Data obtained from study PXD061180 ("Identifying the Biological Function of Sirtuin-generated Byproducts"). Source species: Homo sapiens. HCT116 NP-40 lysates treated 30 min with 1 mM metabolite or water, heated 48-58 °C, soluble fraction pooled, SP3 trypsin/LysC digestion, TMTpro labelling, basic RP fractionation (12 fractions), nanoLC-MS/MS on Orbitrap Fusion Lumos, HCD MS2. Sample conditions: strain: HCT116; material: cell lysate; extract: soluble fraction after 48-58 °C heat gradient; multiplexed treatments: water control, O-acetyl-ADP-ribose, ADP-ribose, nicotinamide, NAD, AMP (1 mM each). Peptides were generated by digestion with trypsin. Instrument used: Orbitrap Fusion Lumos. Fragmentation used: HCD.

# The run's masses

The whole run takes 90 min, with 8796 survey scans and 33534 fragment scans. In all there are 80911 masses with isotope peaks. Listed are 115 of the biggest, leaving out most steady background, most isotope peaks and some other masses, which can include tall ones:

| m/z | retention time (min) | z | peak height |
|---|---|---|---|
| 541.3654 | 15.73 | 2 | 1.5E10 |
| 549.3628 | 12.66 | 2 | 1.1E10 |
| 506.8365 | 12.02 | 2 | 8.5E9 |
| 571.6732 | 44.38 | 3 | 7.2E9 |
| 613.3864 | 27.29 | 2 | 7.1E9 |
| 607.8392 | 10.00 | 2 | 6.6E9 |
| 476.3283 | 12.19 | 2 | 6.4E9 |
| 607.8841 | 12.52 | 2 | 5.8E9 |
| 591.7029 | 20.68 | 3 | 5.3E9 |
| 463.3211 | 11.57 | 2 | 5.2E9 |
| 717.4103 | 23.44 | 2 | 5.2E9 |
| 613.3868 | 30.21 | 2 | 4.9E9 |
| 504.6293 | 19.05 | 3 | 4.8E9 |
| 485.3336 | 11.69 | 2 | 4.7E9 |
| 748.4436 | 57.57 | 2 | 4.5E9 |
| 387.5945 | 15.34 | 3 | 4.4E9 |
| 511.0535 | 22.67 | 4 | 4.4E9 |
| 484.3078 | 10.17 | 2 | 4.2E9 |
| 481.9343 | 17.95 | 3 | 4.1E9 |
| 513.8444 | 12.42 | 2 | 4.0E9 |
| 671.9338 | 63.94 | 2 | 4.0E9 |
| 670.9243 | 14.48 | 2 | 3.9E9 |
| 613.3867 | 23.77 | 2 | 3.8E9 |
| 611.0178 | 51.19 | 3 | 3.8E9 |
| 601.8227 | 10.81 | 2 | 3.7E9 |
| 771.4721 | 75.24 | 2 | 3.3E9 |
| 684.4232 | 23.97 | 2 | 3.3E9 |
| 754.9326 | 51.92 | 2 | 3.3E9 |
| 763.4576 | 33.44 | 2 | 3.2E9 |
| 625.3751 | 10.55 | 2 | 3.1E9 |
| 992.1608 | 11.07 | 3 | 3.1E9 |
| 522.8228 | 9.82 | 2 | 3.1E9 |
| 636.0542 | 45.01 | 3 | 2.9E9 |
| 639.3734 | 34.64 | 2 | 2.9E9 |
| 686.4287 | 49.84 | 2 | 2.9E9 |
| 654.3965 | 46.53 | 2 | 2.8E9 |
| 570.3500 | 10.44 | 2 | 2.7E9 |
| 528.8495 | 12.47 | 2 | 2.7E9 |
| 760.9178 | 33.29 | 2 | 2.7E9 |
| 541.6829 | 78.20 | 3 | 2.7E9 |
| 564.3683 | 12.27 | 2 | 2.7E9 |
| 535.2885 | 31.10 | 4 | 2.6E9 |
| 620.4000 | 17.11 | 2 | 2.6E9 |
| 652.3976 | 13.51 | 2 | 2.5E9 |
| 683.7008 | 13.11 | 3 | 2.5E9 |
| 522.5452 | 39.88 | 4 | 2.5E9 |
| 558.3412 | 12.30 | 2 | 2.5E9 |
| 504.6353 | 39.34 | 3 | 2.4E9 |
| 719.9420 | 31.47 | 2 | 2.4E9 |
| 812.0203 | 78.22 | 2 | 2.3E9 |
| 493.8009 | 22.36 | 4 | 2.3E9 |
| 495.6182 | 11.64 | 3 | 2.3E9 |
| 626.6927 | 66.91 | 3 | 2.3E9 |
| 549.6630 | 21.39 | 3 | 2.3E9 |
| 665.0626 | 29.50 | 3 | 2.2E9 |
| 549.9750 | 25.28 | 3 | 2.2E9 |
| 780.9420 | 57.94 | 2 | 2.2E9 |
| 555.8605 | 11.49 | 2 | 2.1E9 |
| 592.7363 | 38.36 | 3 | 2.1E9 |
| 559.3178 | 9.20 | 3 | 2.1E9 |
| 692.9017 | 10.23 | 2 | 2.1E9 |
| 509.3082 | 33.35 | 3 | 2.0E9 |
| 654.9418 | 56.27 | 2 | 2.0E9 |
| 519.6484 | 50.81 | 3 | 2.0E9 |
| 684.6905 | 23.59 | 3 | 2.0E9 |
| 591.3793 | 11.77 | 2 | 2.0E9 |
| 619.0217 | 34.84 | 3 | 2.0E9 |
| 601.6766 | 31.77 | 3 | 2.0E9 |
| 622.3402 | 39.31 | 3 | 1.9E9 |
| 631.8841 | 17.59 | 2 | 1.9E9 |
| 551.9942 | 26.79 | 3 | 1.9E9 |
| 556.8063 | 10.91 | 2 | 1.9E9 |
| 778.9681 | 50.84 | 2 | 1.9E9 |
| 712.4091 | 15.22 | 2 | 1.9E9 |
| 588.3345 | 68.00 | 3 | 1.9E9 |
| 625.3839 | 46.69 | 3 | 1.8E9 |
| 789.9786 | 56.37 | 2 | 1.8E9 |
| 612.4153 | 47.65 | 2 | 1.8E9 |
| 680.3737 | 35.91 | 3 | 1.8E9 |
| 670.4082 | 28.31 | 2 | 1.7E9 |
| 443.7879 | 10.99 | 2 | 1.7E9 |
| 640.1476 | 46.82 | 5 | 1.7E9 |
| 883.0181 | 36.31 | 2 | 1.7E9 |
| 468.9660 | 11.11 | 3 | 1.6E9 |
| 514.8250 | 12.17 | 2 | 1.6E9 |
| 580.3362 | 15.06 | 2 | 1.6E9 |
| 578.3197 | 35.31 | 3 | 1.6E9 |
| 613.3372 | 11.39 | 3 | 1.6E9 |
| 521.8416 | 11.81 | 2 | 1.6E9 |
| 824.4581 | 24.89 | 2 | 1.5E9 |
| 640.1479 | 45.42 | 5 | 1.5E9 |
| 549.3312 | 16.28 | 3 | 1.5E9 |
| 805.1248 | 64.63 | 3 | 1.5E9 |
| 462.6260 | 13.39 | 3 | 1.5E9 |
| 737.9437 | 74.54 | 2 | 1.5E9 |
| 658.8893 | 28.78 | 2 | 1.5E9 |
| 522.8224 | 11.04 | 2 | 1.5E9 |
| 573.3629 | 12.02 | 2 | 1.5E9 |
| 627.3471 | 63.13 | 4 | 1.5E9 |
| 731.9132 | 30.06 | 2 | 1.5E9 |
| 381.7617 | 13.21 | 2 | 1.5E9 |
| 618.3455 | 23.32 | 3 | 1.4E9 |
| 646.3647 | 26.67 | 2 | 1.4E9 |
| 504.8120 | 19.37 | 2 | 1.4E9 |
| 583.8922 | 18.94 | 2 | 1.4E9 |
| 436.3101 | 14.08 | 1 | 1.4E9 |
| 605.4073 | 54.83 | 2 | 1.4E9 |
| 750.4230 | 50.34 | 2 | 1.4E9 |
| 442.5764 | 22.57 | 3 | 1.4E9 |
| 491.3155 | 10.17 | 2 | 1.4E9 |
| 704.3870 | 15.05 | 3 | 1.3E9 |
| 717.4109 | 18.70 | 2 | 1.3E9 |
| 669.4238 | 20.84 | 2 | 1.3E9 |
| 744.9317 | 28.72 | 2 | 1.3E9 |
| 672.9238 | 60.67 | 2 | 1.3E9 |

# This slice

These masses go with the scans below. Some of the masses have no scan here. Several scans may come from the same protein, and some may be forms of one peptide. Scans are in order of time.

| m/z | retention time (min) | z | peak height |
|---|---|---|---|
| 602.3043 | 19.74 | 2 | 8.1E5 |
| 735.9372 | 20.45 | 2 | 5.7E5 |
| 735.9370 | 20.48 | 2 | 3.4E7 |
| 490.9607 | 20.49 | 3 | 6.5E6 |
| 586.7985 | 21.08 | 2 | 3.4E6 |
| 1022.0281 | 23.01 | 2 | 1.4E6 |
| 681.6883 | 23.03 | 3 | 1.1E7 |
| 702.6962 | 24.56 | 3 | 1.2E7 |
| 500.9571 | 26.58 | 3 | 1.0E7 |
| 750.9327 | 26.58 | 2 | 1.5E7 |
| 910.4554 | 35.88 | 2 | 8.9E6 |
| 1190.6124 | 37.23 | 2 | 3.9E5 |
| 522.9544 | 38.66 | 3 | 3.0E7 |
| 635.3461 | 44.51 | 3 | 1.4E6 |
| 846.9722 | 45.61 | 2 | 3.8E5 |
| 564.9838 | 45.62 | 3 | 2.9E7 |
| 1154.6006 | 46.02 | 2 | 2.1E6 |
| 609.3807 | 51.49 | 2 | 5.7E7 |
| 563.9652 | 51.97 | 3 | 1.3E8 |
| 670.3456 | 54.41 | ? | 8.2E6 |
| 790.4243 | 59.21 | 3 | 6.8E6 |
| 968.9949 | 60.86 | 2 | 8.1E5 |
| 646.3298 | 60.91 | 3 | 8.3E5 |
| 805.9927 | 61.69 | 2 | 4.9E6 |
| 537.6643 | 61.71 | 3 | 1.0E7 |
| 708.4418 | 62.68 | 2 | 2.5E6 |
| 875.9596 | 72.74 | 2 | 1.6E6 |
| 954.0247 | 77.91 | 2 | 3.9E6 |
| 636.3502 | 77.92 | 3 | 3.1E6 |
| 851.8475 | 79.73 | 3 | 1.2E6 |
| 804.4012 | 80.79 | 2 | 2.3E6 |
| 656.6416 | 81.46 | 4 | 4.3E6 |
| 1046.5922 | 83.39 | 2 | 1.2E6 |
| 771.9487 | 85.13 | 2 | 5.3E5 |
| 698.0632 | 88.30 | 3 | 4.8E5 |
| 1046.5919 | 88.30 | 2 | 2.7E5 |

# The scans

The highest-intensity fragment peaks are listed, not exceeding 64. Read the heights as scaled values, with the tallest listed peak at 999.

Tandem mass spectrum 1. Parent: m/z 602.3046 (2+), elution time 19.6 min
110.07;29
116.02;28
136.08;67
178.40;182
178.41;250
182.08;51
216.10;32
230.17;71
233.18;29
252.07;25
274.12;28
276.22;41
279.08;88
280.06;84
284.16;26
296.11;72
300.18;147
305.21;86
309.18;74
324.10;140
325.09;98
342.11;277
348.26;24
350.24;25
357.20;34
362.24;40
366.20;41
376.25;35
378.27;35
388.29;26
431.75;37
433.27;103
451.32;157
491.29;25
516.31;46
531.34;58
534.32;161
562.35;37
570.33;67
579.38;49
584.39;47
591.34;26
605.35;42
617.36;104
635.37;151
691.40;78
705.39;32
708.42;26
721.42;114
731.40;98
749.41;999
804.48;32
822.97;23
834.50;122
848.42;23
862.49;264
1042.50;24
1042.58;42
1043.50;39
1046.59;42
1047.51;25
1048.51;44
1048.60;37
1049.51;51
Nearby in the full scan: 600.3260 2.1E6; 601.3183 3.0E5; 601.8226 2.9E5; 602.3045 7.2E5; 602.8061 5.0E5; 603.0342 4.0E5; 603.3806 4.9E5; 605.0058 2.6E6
Candidate: (+304.21)-GATTNIC(+57.02)Y
Conf.: 99%
Source protein: Acetyl-coenzyme A synthetase, cytoplasmic (ACSS2, Q9NR19)
Annotated peaks:
136.08,Y immonium
182.08,y1
216.10,internal TN
274.12,internal IC(+57.02)
305.21,intact tag
324.10,y2-H2O
342.11,y2
362.24,b1
433.27,b2
516.31,b3-H2O
534.32,b3
617.36,b4-H2O
635.37,b4
721.42,a5
731.40,b5-H2O
749.41,b5
834.50,a6
862.49,b6

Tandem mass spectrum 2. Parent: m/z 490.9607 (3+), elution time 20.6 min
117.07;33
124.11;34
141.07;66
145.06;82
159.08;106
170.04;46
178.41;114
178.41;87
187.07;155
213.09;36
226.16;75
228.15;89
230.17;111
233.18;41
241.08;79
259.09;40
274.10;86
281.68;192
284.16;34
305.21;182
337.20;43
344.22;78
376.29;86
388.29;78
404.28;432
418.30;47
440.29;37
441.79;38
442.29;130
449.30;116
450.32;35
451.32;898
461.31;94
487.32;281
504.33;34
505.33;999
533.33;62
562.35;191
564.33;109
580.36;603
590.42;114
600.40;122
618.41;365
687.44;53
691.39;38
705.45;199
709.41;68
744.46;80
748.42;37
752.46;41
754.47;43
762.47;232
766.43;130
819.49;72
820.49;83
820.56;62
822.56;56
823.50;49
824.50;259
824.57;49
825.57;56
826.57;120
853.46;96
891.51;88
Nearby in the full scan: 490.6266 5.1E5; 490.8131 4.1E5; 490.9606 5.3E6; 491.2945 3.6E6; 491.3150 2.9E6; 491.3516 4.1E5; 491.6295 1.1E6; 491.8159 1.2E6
Candidate: (+304.21)-VTISGEEK(+304.21)
Conf.: 99%
Source protein: AMP deaminase 2 (AMPD2, Q01433)
Annotated peaks:
117.07,internal SG-CO
145.06,internal SG
159.08,internal GE-CO
187.07,internal GE
226.16,y1++
241.08,internal EE-H2O
259.09,internal EE
274.10,internal SGE
281.68,y2-H2O++
305.21,intact tag
376.29,a1
404.28,b1
451.32,y1
487.32,b2-H2O
505.33,b2
562.35,y2-H2O
580.36,y2
590.42,a3
600.40,b3-H2O
618.41,b3
687.44,b4-H2O
691.39,y3-H2O
705.45,b4
709.41,y3
744.46,b5-H2O
748.42,y4-H2O
762.47,b5
766.43,y4
853.46,y5
891.51,b6

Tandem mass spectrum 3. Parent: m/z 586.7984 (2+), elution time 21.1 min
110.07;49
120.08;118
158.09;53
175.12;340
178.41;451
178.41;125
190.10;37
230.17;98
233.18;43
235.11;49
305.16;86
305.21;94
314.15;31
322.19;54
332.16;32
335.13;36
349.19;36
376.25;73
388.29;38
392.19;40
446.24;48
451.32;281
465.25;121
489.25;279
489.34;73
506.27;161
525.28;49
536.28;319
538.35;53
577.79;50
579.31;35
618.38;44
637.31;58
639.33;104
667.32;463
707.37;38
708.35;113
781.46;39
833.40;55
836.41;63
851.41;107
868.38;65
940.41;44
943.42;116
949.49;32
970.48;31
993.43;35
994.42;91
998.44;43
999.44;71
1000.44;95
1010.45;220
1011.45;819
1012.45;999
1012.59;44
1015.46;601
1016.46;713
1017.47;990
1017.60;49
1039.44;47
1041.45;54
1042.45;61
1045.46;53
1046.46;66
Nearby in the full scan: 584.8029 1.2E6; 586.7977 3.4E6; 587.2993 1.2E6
Candidate: (+304.21)-C(+57.02)AMPSFR
Conf.: 95%
Source protein: Wings apart-like protein homolog (WAPL, Q7Z5K2)
Annotated peaks:
120.08,F immonium
158.09,y1-NH3
175.12,y1
305.16,y2-NH3
305.21,intact tag
314.15,internal PSF-H2O
322.19,y2
332.16,internal PSF
392.19,y3-NH3
465.25,b1
489.25,y4-NH3
506.27,y4
536.28,b2
577.79,parent-H2O++
637.31,y5
639.33,a3
667.32,b3
708.35,y6
833.40,b5-H2O
851.41,b5

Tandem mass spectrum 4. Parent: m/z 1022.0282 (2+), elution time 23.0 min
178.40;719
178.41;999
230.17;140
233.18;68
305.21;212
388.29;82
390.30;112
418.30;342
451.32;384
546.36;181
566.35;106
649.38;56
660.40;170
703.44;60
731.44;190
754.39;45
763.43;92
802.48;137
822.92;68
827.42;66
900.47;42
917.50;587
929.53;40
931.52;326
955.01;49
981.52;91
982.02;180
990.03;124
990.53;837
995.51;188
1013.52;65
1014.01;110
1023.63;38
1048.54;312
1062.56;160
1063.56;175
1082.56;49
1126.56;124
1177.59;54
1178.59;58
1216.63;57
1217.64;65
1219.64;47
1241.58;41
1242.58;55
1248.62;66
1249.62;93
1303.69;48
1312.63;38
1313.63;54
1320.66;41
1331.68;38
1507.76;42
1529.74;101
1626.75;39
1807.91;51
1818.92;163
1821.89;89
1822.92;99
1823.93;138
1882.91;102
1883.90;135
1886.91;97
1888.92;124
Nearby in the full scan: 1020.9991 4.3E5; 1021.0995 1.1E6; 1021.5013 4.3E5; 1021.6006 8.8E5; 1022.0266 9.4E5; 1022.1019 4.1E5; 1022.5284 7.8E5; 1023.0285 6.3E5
Candidate: (+304.21)-LQNAADMPANM(+15.99)DK(+304.21)
Conf.: 99%
Source protein: Cytosolic purine 5'-nucleotidase (NT5C2, P49902)
Annotated peaks:
305.21,intact tag
390.30,a1
418.30,b1
451.32,y1
546.36,b2
566.35,y2
649.38,y3-CH4SO
660.40,b3
703.44,a4
731.44,b4
763.43,y4-CH4SO
802.48,b5
827.42,y4
900.47,b6-NH3
917.50,b6
931.52,y6-CH4SO
990.03,parent-CH4SO++
995.51,y6
1013.52,parent-NH3++
1014.01,parent-NH3++ isotope
1048.54,b7
1062.56,y7-CH4SO
1063.56,y7-CH4SO isotope
1126.56,y7
1177.59,y8-CH4SO
1178.59,y8-CH4SO isotope
1216.63,b9
1217.64,b9 isotope
1241.58,y8
1242.58,y8 isotope
1248.62,y9-CH4SO
1249.62,y9-CH4SO isotope
1312.63,y9
1313.63,y9 isotope

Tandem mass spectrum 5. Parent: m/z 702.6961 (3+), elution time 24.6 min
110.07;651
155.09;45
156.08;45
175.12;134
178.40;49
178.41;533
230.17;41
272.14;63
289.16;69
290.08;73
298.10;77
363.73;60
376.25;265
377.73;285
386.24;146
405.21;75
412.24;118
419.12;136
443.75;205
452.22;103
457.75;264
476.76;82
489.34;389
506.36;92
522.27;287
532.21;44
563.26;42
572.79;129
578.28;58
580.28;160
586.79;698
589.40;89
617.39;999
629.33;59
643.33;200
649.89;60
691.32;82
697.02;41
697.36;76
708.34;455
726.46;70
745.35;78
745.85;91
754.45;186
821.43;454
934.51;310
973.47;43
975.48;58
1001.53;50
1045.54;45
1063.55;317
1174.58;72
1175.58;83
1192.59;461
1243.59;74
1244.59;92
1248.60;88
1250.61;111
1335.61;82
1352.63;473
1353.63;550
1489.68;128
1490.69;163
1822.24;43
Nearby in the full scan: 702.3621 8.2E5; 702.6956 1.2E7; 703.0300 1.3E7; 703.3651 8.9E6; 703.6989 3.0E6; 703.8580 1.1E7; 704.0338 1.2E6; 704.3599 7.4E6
Candidate: (+304.21)-ALQHC(+57.02)EELIQQYNR
Conf.: 99%
Source protein: Wings apart-like protein homolog (WAPL, Q7Z5K2)
Annotated peaks:
110.07,H immonium
175.12,y1
272.14,y2-NH3
289.16,y2
290.08,internal C(+57.02)E
298.10,internal HC(+57.02)
376.25,b1
377.73,b4++
419.12,internal C(+57.02)EE
452.22,y3
457.75,b5++
489.34,b2
522.27,b6++
532.21,internal C(+57.02)EEL
563.26,y4-NH3
578.28,b7-NH3++
580.28,y4
586.79,b7++
589.40,a3
617.39,b3
643.33,b8++
691.32,y5-NH3
697.02,parent-NH3+++
697.36,parent-NH3+++ isotope
708.34,y5
726.46,a4
745.35,y11++
745.85,y11++ isotope
754.45,b4
821.43,y6
934.51,y7
1045.54,y8-H2O
1063.55,y8
1174.58,y9-H2O
1175.58,y9-NH3
1192.59,y9
1335.61,y10-NH3
1352.63,y10
1353.63,y10 isotope
1489.68,y11
1490.69,y11 isotope

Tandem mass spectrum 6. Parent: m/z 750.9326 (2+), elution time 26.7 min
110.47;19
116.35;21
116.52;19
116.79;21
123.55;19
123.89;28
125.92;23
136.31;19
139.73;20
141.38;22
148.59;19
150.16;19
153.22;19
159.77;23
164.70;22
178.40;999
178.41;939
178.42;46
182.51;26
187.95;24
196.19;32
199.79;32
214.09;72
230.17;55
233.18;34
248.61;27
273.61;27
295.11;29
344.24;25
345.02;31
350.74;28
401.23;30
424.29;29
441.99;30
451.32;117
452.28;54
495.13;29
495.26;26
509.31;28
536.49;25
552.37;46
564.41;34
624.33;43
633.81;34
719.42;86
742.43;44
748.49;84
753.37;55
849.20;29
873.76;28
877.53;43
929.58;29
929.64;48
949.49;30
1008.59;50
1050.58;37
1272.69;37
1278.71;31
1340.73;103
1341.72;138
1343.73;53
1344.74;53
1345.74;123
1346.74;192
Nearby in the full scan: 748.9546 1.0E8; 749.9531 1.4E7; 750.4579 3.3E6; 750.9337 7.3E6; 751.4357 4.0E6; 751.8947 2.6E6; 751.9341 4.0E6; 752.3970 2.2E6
Candidate: (+304.21)-FGDEPVTK(+304.21)
Conf.: 90%
Source protein: Acetyl-coenzyme A synthetase, cytoplasmic (ACSS2, Q9NR19)
Annotated peaks:
424.29,a1
451.32,y1
452.28,b1
509.31,b2
552.37,y2
624.33,b3
748.49,y4
753.37,b4
877.53,y5
949.49,b6

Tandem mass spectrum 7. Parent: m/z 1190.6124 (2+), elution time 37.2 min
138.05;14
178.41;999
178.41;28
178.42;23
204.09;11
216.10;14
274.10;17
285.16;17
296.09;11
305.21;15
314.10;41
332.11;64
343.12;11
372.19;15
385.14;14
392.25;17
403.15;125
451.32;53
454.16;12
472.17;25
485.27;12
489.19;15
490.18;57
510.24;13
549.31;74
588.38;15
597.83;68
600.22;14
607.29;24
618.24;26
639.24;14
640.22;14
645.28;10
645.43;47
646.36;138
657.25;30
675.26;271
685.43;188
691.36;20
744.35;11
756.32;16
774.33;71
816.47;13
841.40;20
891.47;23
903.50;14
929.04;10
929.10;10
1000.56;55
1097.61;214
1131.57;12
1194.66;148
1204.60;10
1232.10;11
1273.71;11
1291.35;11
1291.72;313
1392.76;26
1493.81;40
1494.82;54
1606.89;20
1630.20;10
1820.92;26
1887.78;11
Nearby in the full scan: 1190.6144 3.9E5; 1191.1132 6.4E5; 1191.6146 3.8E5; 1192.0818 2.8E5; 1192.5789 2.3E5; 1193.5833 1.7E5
Candidate: (+42.01)-SSDASQGVITTPPPPSMPHK(+304.21)
Conf.: 99%
Source protein: Gamma-adducin (ADD3, Q9UEY8)
Annotated peaks:
216.10,internal SQ
274.10,internal SDA
285.16,internal QGV
305.21,intact tag
314.10,b3-H2O
332.11,b3
372.19,internal SQGV
385.14,b4-H2O
403.15,b4
451.32,y1
472.17,b5-H2O
490.18,b5
510.24,internal PPPSM
588.38,y2
600.22,b6-H2O
607.29,internal PPPPSM
618.24,b6
657.25,b7-H2O
675.26,b7
685.43,y3
756.32,b8-H2O
774.33,b8
816.47,y4
903.50,y5
1000.56,y6
1097.61,y7
1194.66,y8
1273.71,y9-H2O
1291.72,y9
1392.76,y10
1493.81,y11
1494.82,y11 isotope
1606.89,y12

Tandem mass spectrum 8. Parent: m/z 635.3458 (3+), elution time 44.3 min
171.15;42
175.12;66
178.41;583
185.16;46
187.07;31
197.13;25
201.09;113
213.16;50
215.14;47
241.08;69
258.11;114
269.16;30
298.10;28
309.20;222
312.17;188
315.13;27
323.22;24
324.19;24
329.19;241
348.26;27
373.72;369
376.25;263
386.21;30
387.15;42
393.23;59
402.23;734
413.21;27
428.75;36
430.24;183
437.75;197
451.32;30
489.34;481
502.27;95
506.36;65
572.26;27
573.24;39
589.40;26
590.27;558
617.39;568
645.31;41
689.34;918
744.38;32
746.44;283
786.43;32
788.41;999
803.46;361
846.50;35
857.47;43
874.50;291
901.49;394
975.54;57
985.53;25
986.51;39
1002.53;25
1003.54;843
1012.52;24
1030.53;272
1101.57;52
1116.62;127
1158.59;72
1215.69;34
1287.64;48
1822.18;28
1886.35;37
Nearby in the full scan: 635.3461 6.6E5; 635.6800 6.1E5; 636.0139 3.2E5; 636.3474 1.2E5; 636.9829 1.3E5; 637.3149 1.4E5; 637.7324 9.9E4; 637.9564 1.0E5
Candidate: (+304.21)-ALQEGAEIVVC(+57.02)TPGR
Conf.: 99%
Source protein: ATP-dependent RNA helicase DDX42 (DDX42, Q86XP3)
Annotated peaks:
175.12,y1
185.16,internal IV-CO
187.07,internal EG
201.09,internal AE
213.16,internal IV
258.11,internal QE
312.17,y3-NH3
315.13,internal QEG
329.19,y3
348.26,a1
376.25,b1
387.15,internal EGAE
413.21,y4-NH3
430.24,y4
489.34,b2
572.26,y5-H2O
573.24,y5-NH3
589.40,a3
590.27,y5
617.39,b3
689.34,y6
746.44,b4
786.43,b5-NH3
788.41,y7
803.46,b5
846.50,a6
857.47,b6-NH3
874.50,b6
901.49,y8
975.54,a7
985.53,b7-H2O
986.51,b7-NH3
1003.54,b7
1012.52,y9-H2O
1030.53,y9
1101.57,y10
1116.62,b8
1158.59,y11
1215.69,b9
1287.64,y12

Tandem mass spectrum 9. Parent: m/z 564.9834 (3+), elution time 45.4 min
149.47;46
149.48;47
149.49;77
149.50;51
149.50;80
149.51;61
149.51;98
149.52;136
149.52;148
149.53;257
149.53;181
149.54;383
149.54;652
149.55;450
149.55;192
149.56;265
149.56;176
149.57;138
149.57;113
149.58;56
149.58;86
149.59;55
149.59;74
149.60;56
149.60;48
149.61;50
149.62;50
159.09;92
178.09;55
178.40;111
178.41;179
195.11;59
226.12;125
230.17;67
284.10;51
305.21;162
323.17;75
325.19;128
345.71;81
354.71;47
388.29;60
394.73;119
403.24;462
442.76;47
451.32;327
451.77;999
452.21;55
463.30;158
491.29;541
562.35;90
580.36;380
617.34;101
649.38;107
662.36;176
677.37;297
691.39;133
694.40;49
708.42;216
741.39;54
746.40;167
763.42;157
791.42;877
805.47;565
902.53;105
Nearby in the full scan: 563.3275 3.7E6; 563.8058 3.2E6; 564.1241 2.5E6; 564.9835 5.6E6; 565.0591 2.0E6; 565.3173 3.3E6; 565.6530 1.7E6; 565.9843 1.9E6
Candidate: (+304.21)-WWNPPQEK(+304.21)
Conf.: 99%
Source protein: PALM2-AKAP2 fusion protein (PALM2AKAP2, Q9Y2D5)
Annotated peaks:
159.09,W immonium
195.11,internal PP
226.12,internal PQ
305.21,intact tag
323.17,internal PPQ
345.71,y3-H2O++
354.71,y3++
394.73,y4-NH3++
403.24,y4++
442.76,y5-H2O++
451.32,y1
451.77,y5++
452.21,internal PPQE
463.30,a1
491.29,b1
562.35,y2-H2O
580.36,y2
649.38,a2
677.37,b2
691.39,y3-NH3
708.42,y3
763.42,a3
791.42,b3
805.47,y4
902.53,y5

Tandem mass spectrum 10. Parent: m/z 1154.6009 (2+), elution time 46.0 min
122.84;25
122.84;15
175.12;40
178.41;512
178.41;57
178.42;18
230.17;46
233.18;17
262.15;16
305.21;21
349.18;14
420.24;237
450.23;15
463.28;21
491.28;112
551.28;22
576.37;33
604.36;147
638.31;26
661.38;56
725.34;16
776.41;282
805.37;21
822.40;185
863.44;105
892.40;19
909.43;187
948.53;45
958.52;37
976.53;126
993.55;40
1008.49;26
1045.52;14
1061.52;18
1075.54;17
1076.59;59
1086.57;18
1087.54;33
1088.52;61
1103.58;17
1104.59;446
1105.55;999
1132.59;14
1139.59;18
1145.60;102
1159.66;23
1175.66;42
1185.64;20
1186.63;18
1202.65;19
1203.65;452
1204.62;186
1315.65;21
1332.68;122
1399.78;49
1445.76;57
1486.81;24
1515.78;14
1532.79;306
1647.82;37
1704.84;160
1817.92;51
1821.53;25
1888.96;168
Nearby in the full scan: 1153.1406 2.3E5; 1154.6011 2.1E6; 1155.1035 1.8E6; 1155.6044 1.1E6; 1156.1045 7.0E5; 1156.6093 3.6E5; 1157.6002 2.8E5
Candidate: (+304.21)-DALGDSLQVPVSPSSTTSSR
Conf.: 99%
Source protein: PALM2-AKAP2 fusion protein (PALM2AKAP2, Q9Y2D5)
Annotated peaks:
175.12,y1
262.15,y2
305.21,intact tag
349.18,y3
420.24,b1
450.23,y4
463.28,a2
491.28,b2
551.28,y5
576.37,a3
604.36,b3
638.31,y6
661.38,b4
725.34,y7
776.41,b5
805.37,y8-NH3
822.40,y8
863.44,b6
892.40,y9-NH3
909.43,y9
948.53,a7
958.52,b7-H2O
976.53,b7
1008.49,y10
1076.59,a8
1086.57,b8-H2O
1088.52,y11-NH3
1104.59,b8
1105.55,y11
1145.60,parent-H2O++
1175.66,a9
1185.64,b9-H2O
1186.63,b9-NH3
1203.65,b9
1204.62,y12
1315.65,y13-NH3
1332.68,y13
1399.78,b11
1445.76,y14
1486.81,b12
1515.78,y15-NH3
1532.79,y15
1647.82,y16
1704.84,y17
1817.92,y18
1888.96,y19

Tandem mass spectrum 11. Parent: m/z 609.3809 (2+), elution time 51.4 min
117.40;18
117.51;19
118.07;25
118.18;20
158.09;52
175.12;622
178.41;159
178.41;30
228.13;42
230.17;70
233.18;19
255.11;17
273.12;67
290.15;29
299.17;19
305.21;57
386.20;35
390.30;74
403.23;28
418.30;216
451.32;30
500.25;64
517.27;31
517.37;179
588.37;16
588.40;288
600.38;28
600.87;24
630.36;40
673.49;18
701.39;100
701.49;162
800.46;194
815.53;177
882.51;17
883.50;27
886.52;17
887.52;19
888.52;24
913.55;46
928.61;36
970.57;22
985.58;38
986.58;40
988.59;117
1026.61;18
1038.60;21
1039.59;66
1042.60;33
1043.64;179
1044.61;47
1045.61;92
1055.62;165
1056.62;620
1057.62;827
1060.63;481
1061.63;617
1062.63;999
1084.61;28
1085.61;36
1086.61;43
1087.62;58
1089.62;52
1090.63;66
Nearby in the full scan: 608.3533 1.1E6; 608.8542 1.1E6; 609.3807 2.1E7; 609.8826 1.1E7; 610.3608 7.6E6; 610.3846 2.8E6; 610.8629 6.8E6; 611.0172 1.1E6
Candidate: (+304.21)-LVALNLDR
Conf.: 99%
Source protein: Small ribosomal subunit protein bS16m (MRPS16, Q9Y3D3)
Annotated peaks:
158.09,y1-NH3
175.12,y1
273.12,y2-NH3
290.15,y2
299.17,internal ALN
305.21,intact tag
386.20,y3-NH3
390.30,a1
403.23,y3
418.30,b1
500.25,y4-NH3
517.27,y4
517.37,b2
588.40,b3
600.38,parent-H2O++
600.87,parent-NH3++
630.36,y5
673.49,a4
701.39,y6
701.49,b4
800.46,y7
815.53,b5
928.61,b6
1026.61,b7-NH3
1043.64,b7

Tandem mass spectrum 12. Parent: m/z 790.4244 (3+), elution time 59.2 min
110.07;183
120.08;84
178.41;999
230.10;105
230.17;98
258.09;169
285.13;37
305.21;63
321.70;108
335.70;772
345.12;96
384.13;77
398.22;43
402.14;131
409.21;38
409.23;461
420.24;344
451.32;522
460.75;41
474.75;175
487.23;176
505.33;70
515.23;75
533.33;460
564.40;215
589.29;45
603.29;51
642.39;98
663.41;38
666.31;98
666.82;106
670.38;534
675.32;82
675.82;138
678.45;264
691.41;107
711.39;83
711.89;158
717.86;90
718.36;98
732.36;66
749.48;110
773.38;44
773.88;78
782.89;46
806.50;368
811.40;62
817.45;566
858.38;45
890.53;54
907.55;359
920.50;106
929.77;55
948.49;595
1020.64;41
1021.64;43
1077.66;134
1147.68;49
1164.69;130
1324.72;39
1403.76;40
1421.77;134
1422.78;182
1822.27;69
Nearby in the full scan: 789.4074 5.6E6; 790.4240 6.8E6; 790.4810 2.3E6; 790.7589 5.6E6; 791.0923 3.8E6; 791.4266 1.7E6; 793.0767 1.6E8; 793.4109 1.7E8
Candidate: (+304.21)-DIHFMPC(+57.02)SGLTGANLK(+304.21)
Conf.: 60%
Runners-up: (+304.21)-DIHFMPC(+57.02)SGLTGANIK(+304.21) 40%
Source protein: Eukaryotic peptide chain release factor GTP-binding subunit ERF3A (GSPT1, P15170) (or a close relative)
Annotated peaks for the leading candidate:
110.07,H immonium
120.08,F immonium
230.10,internal PC(+57.02)-CO
258.09,internal PC(+57.02)
285.13,internal HF
305.21,intact tag
335.70,b3++
345.12,internal PC(+57.02)S
398.22,internal IHF
402.14,internal PC(+57.02)SG
409.23,b4++
420.24,b1
451.32,y1
474.75,b5++
505.33,a2
515.23,internal PC(+57.02)SGL
533.33,b2
564.40,y2
603.29,b7++
642.39,a3
666.31,b9-H2O++
666.82,b9-H2O++ isotope
670.38,b3
675.32,b9++
678.45,y3
711.39,y11++
749.48,y4
773.38,b11-H2O++
773.88,b11-H2O++ isotope
806.50,y5
817.45,b4
890.53,y6-NH3
907.55,y6
920.50,a5
948.49,b5
1020.64,y7
1021.64,y7 isotope
1077.66,y8
1164.69,y9
1324.72,y10
1403.76,y11-H2O
1421.77,y11
1422.78,y11 isotope

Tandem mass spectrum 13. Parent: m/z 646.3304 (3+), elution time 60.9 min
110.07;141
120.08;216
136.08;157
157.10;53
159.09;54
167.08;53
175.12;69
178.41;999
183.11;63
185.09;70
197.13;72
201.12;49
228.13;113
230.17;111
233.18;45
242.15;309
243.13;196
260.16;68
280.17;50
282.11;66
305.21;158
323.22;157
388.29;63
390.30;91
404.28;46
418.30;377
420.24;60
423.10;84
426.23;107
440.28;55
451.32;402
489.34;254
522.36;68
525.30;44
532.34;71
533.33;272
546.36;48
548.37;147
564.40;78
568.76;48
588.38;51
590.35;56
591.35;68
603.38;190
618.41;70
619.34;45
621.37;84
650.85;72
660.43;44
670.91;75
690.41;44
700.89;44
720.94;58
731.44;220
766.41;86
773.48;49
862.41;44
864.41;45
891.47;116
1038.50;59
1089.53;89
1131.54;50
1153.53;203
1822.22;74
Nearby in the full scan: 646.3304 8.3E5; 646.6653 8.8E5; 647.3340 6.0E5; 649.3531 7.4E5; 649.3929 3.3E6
Candidate: (+304.21)-IANQC(+57.02)M(+15.99)DPSLQVQL
Conf.: 99%
Source protein: Vacuolar protein sorting-associated protein 35 (VPS35, Q96QK1)
Annotated peaks:
242.15,y2-H2O
243.13,y2-NH3
260.16,y2
305.21,intact tag
390.30,a1
418.30,b1
423.10,internal C(+57.02)M(+15.99)D
426.23,internal PSLQ
489.34,b2
525.30,internal PSLQV
603.38,b3
731.44,b4
891.47,b5
1038.50,b6
1089.53,b7-CH4SO
1153.53,b7

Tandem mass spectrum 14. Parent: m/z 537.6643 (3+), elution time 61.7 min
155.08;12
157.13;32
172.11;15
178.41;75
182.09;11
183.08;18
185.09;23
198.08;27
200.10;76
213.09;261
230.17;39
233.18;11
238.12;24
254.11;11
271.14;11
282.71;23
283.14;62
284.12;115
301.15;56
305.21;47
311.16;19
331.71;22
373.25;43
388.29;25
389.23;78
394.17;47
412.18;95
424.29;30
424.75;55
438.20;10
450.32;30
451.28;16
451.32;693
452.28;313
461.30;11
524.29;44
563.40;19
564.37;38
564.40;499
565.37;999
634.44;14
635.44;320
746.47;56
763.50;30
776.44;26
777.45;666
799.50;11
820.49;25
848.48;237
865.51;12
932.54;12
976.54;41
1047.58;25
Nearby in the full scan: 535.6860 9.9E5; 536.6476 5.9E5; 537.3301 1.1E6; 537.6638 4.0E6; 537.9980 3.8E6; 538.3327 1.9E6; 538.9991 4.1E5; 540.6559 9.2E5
Candidate: (+304.21)-FLPDAQALK(+304.21)
Conf.: 99%
Source protein: Ubiquitin carboxyl-terminal hydrolase 34 (USP34, Q70CQ2)
Annotated peaks:
172.11,internal AQ-CO
185.09,internal PD-CO
200.10,internal AQ
213.09,internal PD
271.14,internal AQA
282.71,y2++
284.12,internal PDA
305.21,intact tag
412.18,internal PDAQ
424.29,a1
451.32,y1
452.28,b1
564.40,y2
565.37,b2
635.44,y3
746.47,y4-NH3
763.50,y4
777.45,b4
820.49,a5
848.48,b5
932.54,y6-NH3
976.54,b6
1047.58,b7

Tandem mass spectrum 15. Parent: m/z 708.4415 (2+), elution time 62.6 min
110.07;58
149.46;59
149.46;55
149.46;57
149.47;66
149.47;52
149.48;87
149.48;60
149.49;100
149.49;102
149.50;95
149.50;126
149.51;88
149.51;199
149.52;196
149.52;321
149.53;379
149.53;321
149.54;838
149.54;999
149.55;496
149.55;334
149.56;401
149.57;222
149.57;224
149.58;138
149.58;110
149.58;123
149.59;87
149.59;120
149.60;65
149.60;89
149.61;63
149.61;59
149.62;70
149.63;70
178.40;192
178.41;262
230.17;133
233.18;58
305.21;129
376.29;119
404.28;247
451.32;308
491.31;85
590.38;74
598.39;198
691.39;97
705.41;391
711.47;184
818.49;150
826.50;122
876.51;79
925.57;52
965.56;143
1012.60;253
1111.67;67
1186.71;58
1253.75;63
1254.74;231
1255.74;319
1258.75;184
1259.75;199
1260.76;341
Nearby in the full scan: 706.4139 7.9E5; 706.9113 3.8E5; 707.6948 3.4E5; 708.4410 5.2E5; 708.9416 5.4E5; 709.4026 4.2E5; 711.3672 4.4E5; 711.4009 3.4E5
Candidate: (+304.21)-VSVDIFK(+304.21)
Conf.: 99%
Source protein: ATP-binding cassette sub-family A member 2 (ABCA2, Q9BZC7)
Annotated peaks:
305.21,intact tag
376.29,a1
404.28,b1
451.32,y1
491.31,b2
590.38,b3
598.39,y2
705.41,b4
711.47,y3
818.49,b5
826.50,y4
925.57,y5
965.56,b6
1012.60,y6

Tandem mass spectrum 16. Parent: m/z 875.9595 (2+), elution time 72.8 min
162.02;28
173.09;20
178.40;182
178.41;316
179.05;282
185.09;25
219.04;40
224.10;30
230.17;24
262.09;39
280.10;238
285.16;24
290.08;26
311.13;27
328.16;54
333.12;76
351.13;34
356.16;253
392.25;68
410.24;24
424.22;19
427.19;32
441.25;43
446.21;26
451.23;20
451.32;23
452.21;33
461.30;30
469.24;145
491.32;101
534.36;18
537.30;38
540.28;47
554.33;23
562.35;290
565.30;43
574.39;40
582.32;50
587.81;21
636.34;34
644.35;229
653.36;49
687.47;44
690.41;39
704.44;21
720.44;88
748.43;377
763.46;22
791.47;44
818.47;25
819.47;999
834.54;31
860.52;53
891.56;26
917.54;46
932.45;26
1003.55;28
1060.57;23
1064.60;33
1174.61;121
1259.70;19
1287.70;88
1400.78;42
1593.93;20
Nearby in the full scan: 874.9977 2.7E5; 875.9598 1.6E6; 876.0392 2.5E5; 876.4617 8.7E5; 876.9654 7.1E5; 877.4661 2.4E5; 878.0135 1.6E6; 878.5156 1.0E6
Candidate: (+304.21)-SVAWAPSGNLLATC(+57.02)
Conf.: 99%
Source protein: Probable cytosolic iron-sulfur protein assembly protein CIAO1 (CIAO1, O76071)
Annotated peaks:
173.09,internal AT
179.05,y1
185.09,internal PS
262.09,y2-H2O
280.10,y2
285.16,internal GNL
333.12,y3-H2O
351.13,y3
356.16,internal PSGN
392.25,b1
446.21,y4-H2O
469.24,internal PSGNL
491.32,b2
534.36,a3
562.35,b3
582.32,internal PSGNLL
720.44,a4
748.43,b4
791.47,a5
819.47,b5
932.45,y9
1003.55,b7
1060.57,b8
1174.61,b9
1259.70,a10
1287.70,b10
1400.78,b11

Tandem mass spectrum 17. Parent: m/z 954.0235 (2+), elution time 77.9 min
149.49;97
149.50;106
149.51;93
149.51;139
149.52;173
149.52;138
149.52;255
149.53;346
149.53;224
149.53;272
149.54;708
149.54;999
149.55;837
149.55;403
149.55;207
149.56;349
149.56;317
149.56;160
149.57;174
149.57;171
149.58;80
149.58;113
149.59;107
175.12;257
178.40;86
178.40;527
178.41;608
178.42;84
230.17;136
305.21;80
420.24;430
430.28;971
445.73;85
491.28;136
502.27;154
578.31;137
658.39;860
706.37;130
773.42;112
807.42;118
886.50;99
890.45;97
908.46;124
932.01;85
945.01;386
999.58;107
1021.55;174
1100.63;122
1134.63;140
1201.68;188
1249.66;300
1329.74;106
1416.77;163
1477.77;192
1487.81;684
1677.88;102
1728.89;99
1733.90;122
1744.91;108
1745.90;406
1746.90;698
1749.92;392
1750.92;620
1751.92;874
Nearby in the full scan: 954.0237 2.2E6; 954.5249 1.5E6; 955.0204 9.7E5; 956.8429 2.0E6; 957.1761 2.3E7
Candidate: (+304.21)-DASQTTLLDLDALAR
Conf.: 99%
Source protein: Ubiquitin carboxyl-terminal hydrolase 34 (USP34, Q70CQ2)
Annotated peaks:
175.12,y1
305.21,intact tag
420.24,b1
430.28,y4
491.28,b2
578.31,b3
658.39,y6
706.37,b4
773.42,y7
807.42,b5
886.50,y8
890.45,b6-H2O
908.46,b6
945.01,parent-H2O++
999.58,y9
1021.55,b7
1100.63,y10
1134.63,b8
1201.68,y11
1249.66,b9
1329.74,y12
1416.77,y13
1477.77,b11
1487.81,y14

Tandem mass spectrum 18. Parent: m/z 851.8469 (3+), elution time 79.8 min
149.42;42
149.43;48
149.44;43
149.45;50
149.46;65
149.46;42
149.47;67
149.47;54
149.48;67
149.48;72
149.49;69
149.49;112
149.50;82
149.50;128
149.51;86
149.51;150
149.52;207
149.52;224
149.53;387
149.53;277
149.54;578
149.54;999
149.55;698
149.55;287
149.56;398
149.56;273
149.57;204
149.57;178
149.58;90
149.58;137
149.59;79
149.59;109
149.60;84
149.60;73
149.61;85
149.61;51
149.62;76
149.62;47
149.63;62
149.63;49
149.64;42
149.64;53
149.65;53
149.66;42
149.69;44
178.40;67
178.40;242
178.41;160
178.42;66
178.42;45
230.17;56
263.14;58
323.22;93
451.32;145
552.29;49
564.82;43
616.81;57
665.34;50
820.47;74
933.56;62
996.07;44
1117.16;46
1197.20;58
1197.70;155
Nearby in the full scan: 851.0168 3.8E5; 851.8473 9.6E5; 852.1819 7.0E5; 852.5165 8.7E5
Candidate: no confident match

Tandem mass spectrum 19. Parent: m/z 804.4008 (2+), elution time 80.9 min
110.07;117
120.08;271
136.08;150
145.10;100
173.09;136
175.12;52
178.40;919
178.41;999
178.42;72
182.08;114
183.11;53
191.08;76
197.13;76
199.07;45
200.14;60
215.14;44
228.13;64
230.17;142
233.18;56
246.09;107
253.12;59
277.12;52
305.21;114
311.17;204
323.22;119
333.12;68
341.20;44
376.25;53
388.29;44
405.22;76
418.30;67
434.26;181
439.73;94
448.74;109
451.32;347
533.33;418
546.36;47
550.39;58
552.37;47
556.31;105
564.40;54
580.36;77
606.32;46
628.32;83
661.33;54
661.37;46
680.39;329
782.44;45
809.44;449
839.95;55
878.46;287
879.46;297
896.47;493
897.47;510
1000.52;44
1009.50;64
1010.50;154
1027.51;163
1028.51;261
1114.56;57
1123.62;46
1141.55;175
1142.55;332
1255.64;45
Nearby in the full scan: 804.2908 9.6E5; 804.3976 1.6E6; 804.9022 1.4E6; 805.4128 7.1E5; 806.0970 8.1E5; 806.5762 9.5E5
Candidate: (+304.21)-EVFESMNLTAY
Conf.: 99%
Source protein: AMP deaminase 2 (AMPD2, Q01433)
Annotated peaks:
120.08,F immonium
136.08,Y immonium
182.08,y1
253.12,y2
305.21,intact tag
333.12,internal SMN
434.26,b1
533.33,b2
680.39,b3
809.44,b4
878.46,b5-H2O
879.46,b5-H2O isotope
896.47,b5
897.47,b5 isotope
1009.50,b6-H2O
1027.51,b6
1141.55,b7

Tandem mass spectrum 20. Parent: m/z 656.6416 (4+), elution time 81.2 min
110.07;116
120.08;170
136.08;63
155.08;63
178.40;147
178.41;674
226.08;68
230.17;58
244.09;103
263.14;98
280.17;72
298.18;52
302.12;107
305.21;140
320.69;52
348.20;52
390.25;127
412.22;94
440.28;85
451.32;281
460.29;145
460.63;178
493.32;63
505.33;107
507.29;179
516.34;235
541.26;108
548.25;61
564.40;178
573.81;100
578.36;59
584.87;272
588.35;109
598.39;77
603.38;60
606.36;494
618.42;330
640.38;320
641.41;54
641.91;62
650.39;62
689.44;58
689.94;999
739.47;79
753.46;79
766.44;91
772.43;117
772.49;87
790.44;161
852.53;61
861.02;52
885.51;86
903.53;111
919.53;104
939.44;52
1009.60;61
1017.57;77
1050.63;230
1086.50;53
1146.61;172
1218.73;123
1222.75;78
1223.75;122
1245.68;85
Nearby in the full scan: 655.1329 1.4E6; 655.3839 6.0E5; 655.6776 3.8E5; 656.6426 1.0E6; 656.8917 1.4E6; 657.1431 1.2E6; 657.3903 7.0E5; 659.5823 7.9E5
Candidate: no confident match

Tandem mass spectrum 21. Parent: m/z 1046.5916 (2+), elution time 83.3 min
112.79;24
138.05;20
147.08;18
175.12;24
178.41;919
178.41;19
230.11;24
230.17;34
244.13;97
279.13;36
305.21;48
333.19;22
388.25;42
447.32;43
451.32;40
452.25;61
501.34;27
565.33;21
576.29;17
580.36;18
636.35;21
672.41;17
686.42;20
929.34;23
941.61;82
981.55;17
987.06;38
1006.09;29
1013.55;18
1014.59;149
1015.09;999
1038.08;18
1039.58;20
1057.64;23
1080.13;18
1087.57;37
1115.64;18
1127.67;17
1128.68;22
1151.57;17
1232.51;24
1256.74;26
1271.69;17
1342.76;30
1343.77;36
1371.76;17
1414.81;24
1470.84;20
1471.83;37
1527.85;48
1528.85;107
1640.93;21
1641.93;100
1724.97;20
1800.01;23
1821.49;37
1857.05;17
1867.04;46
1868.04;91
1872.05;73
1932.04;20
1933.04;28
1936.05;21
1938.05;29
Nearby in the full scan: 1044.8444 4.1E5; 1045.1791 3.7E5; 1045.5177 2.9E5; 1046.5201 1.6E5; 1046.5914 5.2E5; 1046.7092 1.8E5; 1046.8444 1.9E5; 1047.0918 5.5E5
Candidate: (+304.21)-M(+15.99)IGGASQADLAVLVISAR
Conf.: 90%
Source protein: Eukaryotic peptide chain release factor GTP-binding subunit ERF3A (GSPT1, P15170) (or a close relative)
Annotated peaks:
175.12,y1
305.21,intact tag
333.19,y3
452.25,b1
501.34,b2-CH4SO
565.33,b2
686.42,b5-CH4SO
941.61,y9
1014.59,parent-CH4SO++
1038.08,parent-NH3++
1087.57,b9-CH4SO
1127.67,y11
1128.68,y11 isotope
1151.57,b9
1271.69,b11-CH4SO
1342.76,y13
1343.77,y13 isotope
1470.84,y15
1527.85,y16
1640.93,y17

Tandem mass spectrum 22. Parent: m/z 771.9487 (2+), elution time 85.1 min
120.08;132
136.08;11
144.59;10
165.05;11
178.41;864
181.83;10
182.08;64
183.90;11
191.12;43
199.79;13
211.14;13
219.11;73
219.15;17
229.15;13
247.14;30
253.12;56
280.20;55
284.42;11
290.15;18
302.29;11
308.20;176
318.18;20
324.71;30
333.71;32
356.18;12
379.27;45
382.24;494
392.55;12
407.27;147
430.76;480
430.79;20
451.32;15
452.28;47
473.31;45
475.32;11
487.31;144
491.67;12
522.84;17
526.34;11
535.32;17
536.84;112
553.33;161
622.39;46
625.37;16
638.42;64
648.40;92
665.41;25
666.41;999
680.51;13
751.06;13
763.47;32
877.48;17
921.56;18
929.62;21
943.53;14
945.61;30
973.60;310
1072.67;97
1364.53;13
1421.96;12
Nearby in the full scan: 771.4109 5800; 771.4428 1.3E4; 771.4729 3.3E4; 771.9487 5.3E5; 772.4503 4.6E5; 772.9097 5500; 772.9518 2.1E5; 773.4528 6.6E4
Candidate: (+304.21)-FTLPPLVFAAY
Conf.: 99%
Source protein: Vacuolar protein sorting-associated protein 35 (VPS35, Q96QK1)
Annotated peaks:
120.08,F immonium
136.08,Y immonium
182.08,y1
253.12,y2
290.15,internal FAA
308.20,internal LPP
318.18,internal VFA
407.27,internal PPLV
452.28,b1
535.32,b2-H2O
553.33,b2
625.37,internal PPLVFA
638.42,a3
648.40,b3-H2O
666.41,b3
763.47,b4
877.48,y8
945.61,a6
973.60,b6
1072.67,b7

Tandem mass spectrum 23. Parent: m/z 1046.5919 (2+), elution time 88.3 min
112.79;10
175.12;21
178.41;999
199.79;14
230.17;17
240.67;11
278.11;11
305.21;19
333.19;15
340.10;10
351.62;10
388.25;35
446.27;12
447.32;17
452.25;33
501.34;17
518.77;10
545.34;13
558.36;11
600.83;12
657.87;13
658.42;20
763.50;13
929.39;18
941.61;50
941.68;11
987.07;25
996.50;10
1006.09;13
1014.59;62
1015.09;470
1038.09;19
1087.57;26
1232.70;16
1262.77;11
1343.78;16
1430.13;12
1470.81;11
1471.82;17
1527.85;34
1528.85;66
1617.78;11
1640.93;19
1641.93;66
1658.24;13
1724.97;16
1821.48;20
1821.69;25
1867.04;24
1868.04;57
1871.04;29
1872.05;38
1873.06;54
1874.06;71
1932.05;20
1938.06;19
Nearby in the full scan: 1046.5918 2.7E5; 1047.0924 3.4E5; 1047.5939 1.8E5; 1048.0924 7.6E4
Same precursor as scan 21, but 5 min later. The peaks in common include that scan's b1, y1, y3, y9, y15, y16 and y17.
Candidate: (+304.21)-M(+15.99)IGGASQADLAVLVISAR
Conf.: 90%
Source protein: Eukaryotic peptide chain release factor GTP-binding subunit ERF3A (GSPT1, P15170) (or a close relative)
Annotated peaks:
175.12,y1
305.21,intact tag
333.19,y3
446.27,y4
452.25,b1
501.34,b2-CH4SO
545.34,y5
558.36,b3-CH4SO
658.42,y6
941.61,y9
1014.59,parent-CH4SO++
1087.57,b9-CH4SO
1470.81,y15
1471.82,y15 isotope
1527.85,y16
1640.93,y17

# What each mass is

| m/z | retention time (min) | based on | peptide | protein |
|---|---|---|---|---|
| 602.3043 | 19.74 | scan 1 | (+304.21)-GATTNIC(+57.02)Y | ACSS2 |
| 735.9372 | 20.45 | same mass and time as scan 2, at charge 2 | (+304.21)-VTISGEEK(+304.21) | AMPD2 |
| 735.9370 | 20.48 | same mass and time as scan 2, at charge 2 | (+304.21)-VTISGEEK(+304.21) | AMPD2 |
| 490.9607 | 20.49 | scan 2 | (+304.21)-VTISGEEK(+304.21) | AMPD2 |
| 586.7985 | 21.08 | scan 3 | (+304.21)-C(+57.02)AMPSFR | WAPL |
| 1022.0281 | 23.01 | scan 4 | (+304.21)-LQNAADMPANM(+15.99)DK(+304.21) | NT5C2 |
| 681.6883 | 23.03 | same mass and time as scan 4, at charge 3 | (+304.21)-LQNAADMPANM(+15.99)DK(+304.21) | NT5C2 |
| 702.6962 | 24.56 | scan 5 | (+304.21)-ALQHC(+57.02)EELIQQYNR | WAPL |
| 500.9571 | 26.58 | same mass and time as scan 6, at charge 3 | (+304.21)-FGDEPVTK(+304.21) | ACSS2 |
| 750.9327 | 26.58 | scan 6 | (+304.21)-FGDEPVTK(+304.21) | ACSS2 |
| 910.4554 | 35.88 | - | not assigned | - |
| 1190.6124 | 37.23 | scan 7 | (+42.01)-SSDASQGVITTPPPPSMPHK(+304.21) | ADD3 |
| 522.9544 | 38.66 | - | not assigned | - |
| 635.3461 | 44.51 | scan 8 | (+304.21)-ALQEGAEIVVC(+57.02)TPGR | DDX42 |
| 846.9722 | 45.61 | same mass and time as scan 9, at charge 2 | (+304.21)-WWNPPQEK(+304.21) | PALM2AKAP2 |
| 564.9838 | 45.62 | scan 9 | (+304.21)-WWNPPQEK(+304.21) | PALM2AKAP2 |
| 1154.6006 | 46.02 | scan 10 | (+304.21)-DALGDSLQVPVSPSSTTSSR | PALM2AKAP2 |
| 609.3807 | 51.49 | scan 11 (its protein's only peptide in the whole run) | (+304.21)-LVALNLDR | MRPS16 (rests on one peptide) |
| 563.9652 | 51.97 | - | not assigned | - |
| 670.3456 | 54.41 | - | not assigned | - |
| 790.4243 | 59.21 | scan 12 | (+304.21)-DIHFMPC(+57.02)SGLTGANLK(+304.21) (I or L uncertain) | GSPT1 (or a close relative) |
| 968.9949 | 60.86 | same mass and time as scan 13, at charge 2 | (+304.21)-IANQC(+57.02)M(+15.99)DPSLQVQL | VPS35 |
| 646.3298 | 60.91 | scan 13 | (+304.21)-IANQC(+57.02)M(+15.99)DPSLQVQL | VPS35 |
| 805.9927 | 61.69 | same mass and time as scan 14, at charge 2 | (+304.21)-FLPDAQALK(+304.21) | USP34 |
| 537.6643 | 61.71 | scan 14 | (+304.21)-FLPDAQALK(+304.21) | USP34 |
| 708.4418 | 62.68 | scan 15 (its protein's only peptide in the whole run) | (+304.21)-VSVDIFK(+304.21) | ABCA2 (rests on one peptide) |
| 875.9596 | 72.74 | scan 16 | (+304.21)-SVAWAPSGNLLATC(+57.02) | CIAO1 |
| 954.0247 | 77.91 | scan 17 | (+304.21)-DASQTTLLDLDALAR | USP34 |
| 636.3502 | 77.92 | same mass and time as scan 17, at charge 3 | (+304.21)-DASQTTLLDLDALAR | USP34 |
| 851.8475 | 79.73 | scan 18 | not assigned | - |
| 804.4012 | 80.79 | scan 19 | (+304.21)-EVFESMNLTAY | AMPD2 |
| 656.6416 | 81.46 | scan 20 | not assigned | - |
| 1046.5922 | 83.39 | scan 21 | (+304.21)-M(+15.99)IGGASQADLAVLVISAR | GSPT1 (or a close relative) |
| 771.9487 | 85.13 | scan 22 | (+304.21)-FTLPPLVFAAY | VPS35 |
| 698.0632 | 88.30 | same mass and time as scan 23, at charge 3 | (+304.21)-M(+15.99)IGGASQADLAVLVISAR | GSPT1 (or a close relative) |
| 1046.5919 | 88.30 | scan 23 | (+304.21)-M(+15.99)IGGASQADLAVLVISAR | GSPT1 (or a close relative) |

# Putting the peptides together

- Scans 1 and 6: 2 peptides of Acetyl-coenzyme A synthetase, cytoplasmic (ACSS2, Q9NR19). These scans cover residues 98-105 and 419-426 of its 701 residues.
- Scans 2 and 19: 2 peptides of AMP deaminase 2 (AMPD2, Q01433). These scans cover residues 168-175 and 404-414 of its 825 residues.
- Scans 3 and 5: 2 peptides of Wings apart-like protein homolog (WAPL, Q7Z5K2). These scans cover residues 685-691 and 887-900 of its 1190 residues.
- Scans 9 and 10: 2 peptides of PALM2-AKAP2 fusion protein (PALM2AKAP2, Q9Y2D5). These scans cover residues 372-391 and 472-479 of its 1103 residues.
- Scans 12, 21 and 23: 2 peptides of Eukaryotic peptide chain release factor GTP-binding subunit ERF3A (GSPT1, P15170). These scans cover residues 169-186 and 255-270 of its 499 residues. Each could also come from a close relative.
- Scans 13 and 22: 2 peptides of Vacuolar protein sorting-associated protein 35 (VPS35, Q96QK1). These scans cover residues 527-537 and 706-719 of its 796 residues.
- Scans 14 and 17: 2 peptides of Ubiquitin carboxyl-terminal hydrolase 34 (USP34, Q70CQ2). These scans cover residues 1706-1714 and 1749-1763 of its 3546 residues.